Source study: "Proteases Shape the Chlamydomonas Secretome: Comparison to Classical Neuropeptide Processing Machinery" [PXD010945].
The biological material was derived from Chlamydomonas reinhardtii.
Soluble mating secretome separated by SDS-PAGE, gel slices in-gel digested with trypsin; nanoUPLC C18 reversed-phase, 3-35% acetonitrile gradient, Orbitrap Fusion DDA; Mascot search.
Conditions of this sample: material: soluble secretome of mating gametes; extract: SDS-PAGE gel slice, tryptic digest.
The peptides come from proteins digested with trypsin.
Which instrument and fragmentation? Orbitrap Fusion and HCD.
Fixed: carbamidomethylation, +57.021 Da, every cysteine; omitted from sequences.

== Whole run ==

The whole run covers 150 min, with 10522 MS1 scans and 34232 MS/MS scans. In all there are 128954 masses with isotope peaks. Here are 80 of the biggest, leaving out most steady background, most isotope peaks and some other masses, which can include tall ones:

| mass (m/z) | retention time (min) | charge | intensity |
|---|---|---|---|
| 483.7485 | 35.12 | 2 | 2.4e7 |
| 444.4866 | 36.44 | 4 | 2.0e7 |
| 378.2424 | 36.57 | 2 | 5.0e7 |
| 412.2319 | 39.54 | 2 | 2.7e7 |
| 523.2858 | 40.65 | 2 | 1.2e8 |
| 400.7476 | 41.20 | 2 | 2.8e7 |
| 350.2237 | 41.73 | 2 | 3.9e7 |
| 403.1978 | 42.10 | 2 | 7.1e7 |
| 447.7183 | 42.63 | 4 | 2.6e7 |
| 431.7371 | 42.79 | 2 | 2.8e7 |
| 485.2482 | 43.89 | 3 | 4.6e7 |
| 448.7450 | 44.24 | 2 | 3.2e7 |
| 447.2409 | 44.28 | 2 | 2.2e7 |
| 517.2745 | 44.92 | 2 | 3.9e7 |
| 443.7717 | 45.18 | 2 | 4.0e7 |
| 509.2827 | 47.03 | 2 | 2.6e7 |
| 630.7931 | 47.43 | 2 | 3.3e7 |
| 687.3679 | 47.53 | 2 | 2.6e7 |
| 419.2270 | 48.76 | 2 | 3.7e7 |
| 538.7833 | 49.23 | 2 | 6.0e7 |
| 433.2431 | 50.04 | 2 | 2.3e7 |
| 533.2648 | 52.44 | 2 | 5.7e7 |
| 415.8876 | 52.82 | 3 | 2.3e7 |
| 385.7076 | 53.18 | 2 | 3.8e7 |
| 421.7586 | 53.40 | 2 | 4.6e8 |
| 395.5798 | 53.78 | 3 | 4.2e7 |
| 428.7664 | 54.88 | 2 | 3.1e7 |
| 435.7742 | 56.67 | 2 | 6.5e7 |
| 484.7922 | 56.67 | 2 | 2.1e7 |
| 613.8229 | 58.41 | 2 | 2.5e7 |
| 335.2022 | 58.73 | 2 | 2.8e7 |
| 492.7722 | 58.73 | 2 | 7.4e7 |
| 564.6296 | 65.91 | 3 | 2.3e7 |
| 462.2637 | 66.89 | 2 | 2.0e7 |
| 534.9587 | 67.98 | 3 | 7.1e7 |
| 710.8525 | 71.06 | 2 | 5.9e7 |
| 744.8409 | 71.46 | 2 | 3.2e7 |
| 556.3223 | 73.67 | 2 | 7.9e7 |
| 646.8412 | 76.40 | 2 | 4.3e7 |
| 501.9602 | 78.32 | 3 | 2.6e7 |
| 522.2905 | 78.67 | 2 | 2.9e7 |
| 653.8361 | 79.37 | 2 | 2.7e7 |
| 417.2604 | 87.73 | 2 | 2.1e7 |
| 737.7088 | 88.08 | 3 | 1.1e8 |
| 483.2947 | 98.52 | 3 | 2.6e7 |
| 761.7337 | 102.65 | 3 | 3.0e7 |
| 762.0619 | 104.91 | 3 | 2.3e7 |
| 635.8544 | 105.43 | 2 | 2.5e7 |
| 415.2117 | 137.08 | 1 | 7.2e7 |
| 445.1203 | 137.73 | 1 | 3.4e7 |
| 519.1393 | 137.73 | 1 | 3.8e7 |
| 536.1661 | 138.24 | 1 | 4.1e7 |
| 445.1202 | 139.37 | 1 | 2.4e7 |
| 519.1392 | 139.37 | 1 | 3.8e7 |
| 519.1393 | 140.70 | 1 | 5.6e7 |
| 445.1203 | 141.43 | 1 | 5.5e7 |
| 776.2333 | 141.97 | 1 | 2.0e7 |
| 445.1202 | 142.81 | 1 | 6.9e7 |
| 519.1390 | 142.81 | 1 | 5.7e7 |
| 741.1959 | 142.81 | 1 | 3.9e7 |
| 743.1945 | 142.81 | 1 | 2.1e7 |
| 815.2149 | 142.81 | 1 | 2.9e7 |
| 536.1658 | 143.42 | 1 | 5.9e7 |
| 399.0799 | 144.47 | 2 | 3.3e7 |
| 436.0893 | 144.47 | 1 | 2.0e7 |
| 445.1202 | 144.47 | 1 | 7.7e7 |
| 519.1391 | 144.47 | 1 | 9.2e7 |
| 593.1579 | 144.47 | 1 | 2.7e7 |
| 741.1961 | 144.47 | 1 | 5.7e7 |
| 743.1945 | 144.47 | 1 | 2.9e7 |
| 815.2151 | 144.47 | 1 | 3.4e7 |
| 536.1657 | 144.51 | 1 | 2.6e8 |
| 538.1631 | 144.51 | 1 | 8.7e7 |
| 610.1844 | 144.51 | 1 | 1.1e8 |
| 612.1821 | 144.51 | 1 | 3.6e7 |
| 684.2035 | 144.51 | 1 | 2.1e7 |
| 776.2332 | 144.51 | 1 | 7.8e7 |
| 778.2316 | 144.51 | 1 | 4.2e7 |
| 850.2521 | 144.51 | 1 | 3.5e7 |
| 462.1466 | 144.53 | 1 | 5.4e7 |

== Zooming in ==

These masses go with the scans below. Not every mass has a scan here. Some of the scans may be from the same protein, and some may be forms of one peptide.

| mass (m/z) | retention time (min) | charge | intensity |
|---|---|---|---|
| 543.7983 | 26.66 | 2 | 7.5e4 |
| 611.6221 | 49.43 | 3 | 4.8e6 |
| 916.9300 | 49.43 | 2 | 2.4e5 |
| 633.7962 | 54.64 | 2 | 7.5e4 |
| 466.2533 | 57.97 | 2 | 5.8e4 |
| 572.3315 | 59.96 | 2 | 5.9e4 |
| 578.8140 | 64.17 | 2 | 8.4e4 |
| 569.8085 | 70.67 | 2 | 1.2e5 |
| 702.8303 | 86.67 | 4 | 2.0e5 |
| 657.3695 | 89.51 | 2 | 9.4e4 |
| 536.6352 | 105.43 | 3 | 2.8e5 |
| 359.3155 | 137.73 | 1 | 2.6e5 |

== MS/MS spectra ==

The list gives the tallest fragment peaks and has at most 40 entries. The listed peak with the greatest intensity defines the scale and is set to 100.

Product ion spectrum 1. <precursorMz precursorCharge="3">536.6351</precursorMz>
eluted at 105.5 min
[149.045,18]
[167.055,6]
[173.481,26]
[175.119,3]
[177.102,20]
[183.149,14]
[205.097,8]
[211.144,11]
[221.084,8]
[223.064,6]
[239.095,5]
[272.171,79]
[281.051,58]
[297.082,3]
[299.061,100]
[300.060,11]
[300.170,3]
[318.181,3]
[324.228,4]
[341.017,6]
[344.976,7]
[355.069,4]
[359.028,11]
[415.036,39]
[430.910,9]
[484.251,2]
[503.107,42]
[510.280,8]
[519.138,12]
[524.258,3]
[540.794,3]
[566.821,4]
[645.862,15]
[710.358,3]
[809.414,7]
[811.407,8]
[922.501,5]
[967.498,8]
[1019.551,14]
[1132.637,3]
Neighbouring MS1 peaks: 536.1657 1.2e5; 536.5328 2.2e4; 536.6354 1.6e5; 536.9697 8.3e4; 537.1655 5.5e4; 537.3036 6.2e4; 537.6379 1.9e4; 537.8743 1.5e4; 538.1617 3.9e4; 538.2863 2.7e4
Sequence: GFLPLLGVTSVHDPR - firm
Source protein: HNH nuclease domain-containing protein (CHLRE_02g111300v5, A8I392)
Fragment assignments:
| m/z | ion |
|---|---|
| 175.119 | y1 |
| 272.171 | y2 |
| 524.258 | y4 |
| 710.358 | y6 |
| 811.407 | y7 |
| 967.498 | y9 |
| 484.251 | y9^2 |
| 540.794 | y10^2 |
| 645.862 | y12^2 |
| 430.910 | y12^3 |
| 205.097 | b2 |
| 318.181 | b3 |
| 300.170 | b3-18 |
| 177.102 | a2 |
| 324.228 | internal LPL |

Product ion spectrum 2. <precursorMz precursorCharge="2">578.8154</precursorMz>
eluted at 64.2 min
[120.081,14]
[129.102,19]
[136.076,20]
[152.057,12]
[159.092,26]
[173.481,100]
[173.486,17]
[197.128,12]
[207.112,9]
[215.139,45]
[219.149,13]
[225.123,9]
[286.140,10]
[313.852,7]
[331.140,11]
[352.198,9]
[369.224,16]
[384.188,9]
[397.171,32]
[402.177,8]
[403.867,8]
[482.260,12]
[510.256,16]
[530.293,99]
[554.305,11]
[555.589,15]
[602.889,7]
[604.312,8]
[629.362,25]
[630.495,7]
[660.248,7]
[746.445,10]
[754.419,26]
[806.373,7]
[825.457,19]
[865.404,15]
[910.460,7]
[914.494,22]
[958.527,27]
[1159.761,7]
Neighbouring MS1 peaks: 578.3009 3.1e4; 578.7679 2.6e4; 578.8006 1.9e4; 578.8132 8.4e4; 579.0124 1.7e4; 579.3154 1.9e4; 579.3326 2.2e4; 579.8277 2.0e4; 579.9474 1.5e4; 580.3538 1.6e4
Sequence: ELGDLVPSQAK - good
Source protein: Actin-related protein (CHLRE_06g249300v5, A0A2K3DLW2)
Fragment assignments:
| m/z | ion |
|---|---|
| 530.293 | y5 |
| 629.362 | y6 |
| 914.494 | y9 |
| 129.102 | y1-18 |
| 225.123 | b2-18 |
| 397.171 | b4-18 |
| 510.256 | b5-18 |
| 215.139 | a2 |
| 286.140 | internal LGD |
| 384.188 | internal PSQA |

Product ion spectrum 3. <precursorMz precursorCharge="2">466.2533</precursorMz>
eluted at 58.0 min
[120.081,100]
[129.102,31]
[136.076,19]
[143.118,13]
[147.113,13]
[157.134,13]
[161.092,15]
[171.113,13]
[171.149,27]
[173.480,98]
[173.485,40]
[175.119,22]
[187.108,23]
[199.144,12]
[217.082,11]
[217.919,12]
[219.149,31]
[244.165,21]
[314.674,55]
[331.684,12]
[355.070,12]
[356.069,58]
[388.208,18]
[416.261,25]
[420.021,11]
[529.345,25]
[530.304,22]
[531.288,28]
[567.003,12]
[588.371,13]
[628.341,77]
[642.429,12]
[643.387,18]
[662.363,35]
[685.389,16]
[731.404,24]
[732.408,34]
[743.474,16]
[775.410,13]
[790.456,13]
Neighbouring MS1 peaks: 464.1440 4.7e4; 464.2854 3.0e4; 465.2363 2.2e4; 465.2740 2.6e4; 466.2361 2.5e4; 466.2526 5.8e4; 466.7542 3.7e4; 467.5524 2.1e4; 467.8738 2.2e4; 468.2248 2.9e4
Sequence: GVFPGAVER - firm
Source protein: Selenide, water dikinase (CHLRE_13g562501v5, A0A2K3CZ09)
Fragment assignments:
| m/z | ion |
|---|---|
| 175.119 | y1 |
| 531.288 | y5 |
| 314.674 | y6^2 |
| 775.410 | y7 |
| 388.208 | y7^2 |
| 628.341 | b7 |
| 129.102 | a2 |
| 120.081 | imm. F |

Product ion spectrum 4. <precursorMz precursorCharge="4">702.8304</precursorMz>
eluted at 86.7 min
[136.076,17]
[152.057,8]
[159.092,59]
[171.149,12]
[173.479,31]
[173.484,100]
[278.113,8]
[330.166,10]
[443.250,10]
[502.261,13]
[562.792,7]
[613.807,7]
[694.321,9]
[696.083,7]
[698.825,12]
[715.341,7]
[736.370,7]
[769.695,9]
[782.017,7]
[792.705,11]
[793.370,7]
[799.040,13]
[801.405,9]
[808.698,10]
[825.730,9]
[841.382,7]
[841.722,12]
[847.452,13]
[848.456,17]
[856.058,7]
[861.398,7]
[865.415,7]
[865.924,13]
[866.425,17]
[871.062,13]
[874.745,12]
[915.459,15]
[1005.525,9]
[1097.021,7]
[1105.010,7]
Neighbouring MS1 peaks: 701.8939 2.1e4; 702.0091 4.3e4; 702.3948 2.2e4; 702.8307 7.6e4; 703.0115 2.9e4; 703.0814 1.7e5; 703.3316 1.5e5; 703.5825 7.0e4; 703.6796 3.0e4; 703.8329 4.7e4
Sequence: unidentified

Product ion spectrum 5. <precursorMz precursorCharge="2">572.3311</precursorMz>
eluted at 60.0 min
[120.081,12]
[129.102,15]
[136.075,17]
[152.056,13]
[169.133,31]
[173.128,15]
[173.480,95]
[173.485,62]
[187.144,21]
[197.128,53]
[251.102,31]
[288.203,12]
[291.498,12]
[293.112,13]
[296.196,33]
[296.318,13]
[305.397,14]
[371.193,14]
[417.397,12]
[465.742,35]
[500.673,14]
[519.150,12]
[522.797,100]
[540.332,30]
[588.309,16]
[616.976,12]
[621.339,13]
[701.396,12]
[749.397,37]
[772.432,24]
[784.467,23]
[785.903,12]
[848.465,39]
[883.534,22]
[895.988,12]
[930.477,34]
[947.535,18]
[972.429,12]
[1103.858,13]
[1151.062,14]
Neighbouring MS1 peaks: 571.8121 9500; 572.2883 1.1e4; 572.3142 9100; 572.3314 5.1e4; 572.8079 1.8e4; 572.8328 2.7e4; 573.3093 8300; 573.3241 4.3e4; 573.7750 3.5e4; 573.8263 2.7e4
Sequence: VPVVQM(+15.99)SVLR - firm
Source protein: Extradiol ring-cleavage dioxygenase class III enzyme subunit B domain-containing protein (CHLRE_09g408600v5, A0A2K3DFG1)
Fragment assignments:
| m/z | ion |
|---|---|
| 288.203 | y2 |
| 621.339 | y5 |
| 749.397 | y6 |
| 848.465 | y7 |
| 947.535 | y8 |
| 522.797 | y9^2 |
| 197.128 | b2 |
| 296.196 | b3 |
| 784.467 | y7-64 |
| 883.534 | y8-64 |
| 169.133 | a2 |
| 540.332 | prec-64^2 |

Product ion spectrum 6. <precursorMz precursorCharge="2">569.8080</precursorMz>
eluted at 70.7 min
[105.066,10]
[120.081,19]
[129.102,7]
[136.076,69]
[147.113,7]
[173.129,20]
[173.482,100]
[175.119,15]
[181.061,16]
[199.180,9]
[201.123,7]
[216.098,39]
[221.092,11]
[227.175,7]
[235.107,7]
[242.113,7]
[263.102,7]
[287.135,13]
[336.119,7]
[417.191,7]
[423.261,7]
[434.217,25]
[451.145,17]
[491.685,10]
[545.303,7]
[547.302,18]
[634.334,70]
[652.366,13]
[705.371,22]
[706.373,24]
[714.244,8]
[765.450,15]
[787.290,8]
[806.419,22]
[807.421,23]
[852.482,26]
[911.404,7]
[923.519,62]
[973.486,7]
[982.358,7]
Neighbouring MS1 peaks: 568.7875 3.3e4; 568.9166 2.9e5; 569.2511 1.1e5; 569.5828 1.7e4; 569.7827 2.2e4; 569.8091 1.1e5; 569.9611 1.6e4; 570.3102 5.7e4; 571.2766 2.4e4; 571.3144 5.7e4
Sequence: SQASLTQYLK - firm
Source protein: Extradiol ring-cleavage dioxygenase class III enzyme subunit B domain-containing protein (CHLRE_09g408600v5, A0A2K3DFG1)
Fragment assignments:
| m/z | ion |
|---|---|
| 147.113 | y1 |
| 423.261 | y3 |
| 652.366 | y5 |
| 765.450 | y6 |
| 852.482 | y7 |
| 923.519 | y8 |
| 216.098 | b2 |
| 287.135 | b3 |
| 129.102 | y1-18 |
| 136.076 | imm. Y |
Further peaks fit a co-eluting peptide: YGDDFDGQTASLCVR/3 at m/z 568.58, with y1 175.119, b2 221.092, b3 336.119, y3 434.217, b4 451.145, y4 547.302, y5 634.334, y6 705.371, y7 806.419

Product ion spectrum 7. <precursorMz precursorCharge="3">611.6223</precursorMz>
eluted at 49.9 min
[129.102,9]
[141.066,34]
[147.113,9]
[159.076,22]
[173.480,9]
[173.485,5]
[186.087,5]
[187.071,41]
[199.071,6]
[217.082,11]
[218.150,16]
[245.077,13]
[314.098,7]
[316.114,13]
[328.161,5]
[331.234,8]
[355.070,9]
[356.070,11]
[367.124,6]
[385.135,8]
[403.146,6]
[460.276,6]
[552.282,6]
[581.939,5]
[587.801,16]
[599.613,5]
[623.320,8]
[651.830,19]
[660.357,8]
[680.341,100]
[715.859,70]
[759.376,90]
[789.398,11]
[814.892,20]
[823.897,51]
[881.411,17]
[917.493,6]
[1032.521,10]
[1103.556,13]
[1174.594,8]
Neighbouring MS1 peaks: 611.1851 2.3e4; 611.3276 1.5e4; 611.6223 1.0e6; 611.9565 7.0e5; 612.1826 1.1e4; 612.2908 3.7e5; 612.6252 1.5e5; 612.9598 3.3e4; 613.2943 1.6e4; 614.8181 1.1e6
Sequence: ADESAGGAAADKEAEELAK - firm
Source protein: RanBD1 domain-containing protein (CHLRE_09g394450v5, A0A2K3DD98)
Fragment assignments:
| m/z | ion |
|---|---|
| 147.113 | y1 |
| 218.150 | y2 |
| 331.234 | y3 |
| 460.276 | y4 |
| 660.357 | y6 |
| 789.398 | y7 |
| 917.493 | y8 |
| 1032.521 | y9 |
| 1103.556 | y10 |
| 552.282 | y10^2 |
| 1174.594 | y11 |
| 587.801 | y11^2 |
| 623.320 | y12^2 |
| 651.830 | y13^2 |
| 680.341 | y14^2 |
| 715.859 | y15^2 |
| 759.376 | y16^2 |
| 823.897 | y17^2 |
| 881.411 | y18^2 |
| 187.071 | b2 |
| 316.114 | b3 |
| 403.146 | b4 |
| 129.102 | y1-18 |
| 814.892 | y17-18^2 |
| 385.135 | b4-18 |
| 159.076 | a2 |
| 186.087 | internal AGG |
| 199.071 | internal ES-18 |
| 217.082 | internal ES |
| 245.077 | internal DE |

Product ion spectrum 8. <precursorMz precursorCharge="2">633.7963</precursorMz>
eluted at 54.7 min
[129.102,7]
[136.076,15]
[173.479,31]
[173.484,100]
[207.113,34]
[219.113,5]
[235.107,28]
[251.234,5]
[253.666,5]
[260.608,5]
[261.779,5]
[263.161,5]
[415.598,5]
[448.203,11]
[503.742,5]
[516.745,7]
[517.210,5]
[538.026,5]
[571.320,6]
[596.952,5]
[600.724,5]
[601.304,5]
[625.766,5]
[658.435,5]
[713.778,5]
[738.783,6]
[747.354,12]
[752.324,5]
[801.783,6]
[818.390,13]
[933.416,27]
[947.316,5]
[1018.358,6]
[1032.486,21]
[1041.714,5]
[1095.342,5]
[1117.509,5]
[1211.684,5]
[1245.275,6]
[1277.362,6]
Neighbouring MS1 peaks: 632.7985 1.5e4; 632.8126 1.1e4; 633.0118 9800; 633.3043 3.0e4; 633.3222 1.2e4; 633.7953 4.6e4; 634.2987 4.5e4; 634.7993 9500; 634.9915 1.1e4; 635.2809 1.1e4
Sequence: AYVDALGEDADK - good
Source protein: Uncharacterized protein (CHLRE_13g562850v5, A8HR79)
Fragment assignments:
| m/z | ion |
|---|---|
| 448.203 | y4 |
| 747.354 | y7 |
| 818.390 | y8 |
| 933.416 | y9 |
| 1032.486 | y10 |
| 516.745 | y10^2 |
| 235.107 | b2 |
| 129.102 | y1-18 |
| 207.113 | a2 |
| 136.076 | imm. Y |

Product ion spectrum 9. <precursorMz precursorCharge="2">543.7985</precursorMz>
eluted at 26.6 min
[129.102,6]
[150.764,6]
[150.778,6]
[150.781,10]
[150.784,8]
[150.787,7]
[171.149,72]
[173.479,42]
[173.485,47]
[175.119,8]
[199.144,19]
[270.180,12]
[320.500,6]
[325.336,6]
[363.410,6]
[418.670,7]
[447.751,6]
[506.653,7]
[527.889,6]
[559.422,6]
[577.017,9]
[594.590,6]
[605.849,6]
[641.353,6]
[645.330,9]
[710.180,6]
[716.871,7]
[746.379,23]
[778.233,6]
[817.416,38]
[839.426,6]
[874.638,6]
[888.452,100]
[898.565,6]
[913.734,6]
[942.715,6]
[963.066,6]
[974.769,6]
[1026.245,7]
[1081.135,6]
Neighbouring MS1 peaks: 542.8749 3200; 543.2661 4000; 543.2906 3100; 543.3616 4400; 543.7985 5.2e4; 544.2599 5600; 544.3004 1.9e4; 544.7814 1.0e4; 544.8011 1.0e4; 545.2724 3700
Sequence: VVAATNQVER - firm
Source protein: Actin-related protein (CHLRE_06g249300v5, A0A2K3DLW2)
Fragment assignments:
| m/z | ion |
|---|---|
| 175.119 | y1 |
| 645.330 | y5 |
| 746.379 | y6 |
| 817.416 | y7 |
| 888.452 | y8 |
| 199.144 | b2 |
| 270.180 | b3 |
| 171.149 | a2 |

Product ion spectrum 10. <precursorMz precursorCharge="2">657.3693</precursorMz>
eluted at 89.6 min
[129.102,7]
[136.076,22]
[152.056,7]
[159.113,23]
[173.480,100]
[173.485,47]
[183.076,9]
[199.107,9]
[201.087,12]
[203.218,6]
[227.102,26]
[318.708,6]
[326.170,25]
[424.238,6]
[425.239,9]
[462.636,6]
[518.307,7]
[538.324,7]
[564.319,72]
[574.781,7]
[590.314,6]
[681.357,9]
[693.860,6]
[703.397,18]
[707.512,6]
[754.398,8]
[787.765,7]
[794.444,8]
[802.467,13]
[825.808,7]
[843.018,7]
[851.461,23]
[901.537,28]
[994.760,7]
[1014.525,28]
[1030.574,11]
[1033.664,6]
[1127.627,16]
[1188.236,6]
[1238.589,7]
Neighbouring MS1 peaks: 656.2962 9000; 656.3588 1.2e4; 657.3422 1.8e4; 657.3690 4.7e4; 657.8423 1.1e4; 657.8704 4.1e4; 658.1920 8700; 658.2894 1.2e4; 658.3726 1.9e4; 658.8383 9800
Sequence: SVPEVVLDTINK - firm
Source protein: Actin-related protein (CHLRE_06g249300v5, A0A2K3DLW2)
Fragment assignments:
| m/z | ion |
|---|---|
| 590.314 | y5 |
| 703.397 | y6 |
| 802.467 | y7 |
| 901.537 | y8 |
| 1030.574 | y9 |
| 1127.627 | y10 |
| 564.319 | y10^2 |
| 129.102 | y1-18 |
| 159.113 | a2 |
| 326.170 | internal VPE |
| 425.239 | internal VPEV |
| 538.324 | internal PEVVL |
Further peaks fit a co-eluting peptide: EAVYGLTELYR/2 at m/z 657.34, with b2 201.087, y5 681.357, y6 794.444, y7 851.461, y8 1014.525

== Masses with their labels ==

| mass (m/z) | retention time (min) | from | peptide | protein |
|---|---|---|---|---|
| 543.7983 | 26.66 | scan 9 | VVAATNQVER | Actin-related protein (A0A2K3DLW2) |
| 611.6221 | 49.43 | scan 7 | ADESAGGAAADKEAEELAK | RanBD1 domain-containing protein (A0A2K3DD98) |
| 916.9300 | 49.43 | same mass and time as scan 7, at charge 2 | ADESAGGAAADKEAEELAK | RanBD1 domain-containing protein (A0A2K3DD98) |
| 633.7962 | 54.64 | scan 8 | AYVDALGEDADK | Uncharacterized protein (A8HR79) |
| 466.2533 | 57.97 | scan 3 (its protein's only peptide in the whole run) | GVFPGAVER | Selenide, water dikinase (A0A2K3CZ09) (rests on one peptide) |
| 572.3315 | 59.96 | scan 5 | VPVVQM(+15.99)SVLR | Extradiol ring-cleavage dioxygenase class III enzyme subunit B domain-containing protein (A0A2K3DFG1) |
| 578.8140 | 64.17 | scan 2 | ELGDLVPSQAK | Actin-related protein (A0A2K3DLW2) |
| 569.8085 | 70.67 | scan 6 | SQASLTQYLK | Extradiol ring-cleavage dioxygenase class III enzyme subunit B domain-containing protein (A0A2K3DFG1) |
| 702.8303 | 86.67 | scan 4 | unlabelled | - |
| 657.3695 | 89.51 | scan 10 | SVPEVVLDTINK | Actin-related protein (A0A2K3DLW2) |
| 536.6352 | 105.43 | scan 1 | GFLPLLGVTSVHDPR | HNH nuclease domain-containing protein (A8I392) |
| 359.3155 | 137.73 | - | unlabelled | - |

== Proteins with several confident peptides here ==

- Scans 2, 9 and 10: 3 peptides of Actin-related protein (CHLRE_06g249300v5, A0A2K3DLW2). These scans cover residues 151-162, 194-204 and 207-216 of its 256 residues.
- Scans 5 and 6: 2 peptides of Extradiol ring-cleavage dioxygenase class III enzyme subunit B domain-containing protein (CHLRE_09g408600v5, A0A2K3DFG1). These scans cover residues 33-42 and 140-149 of its 279 residues.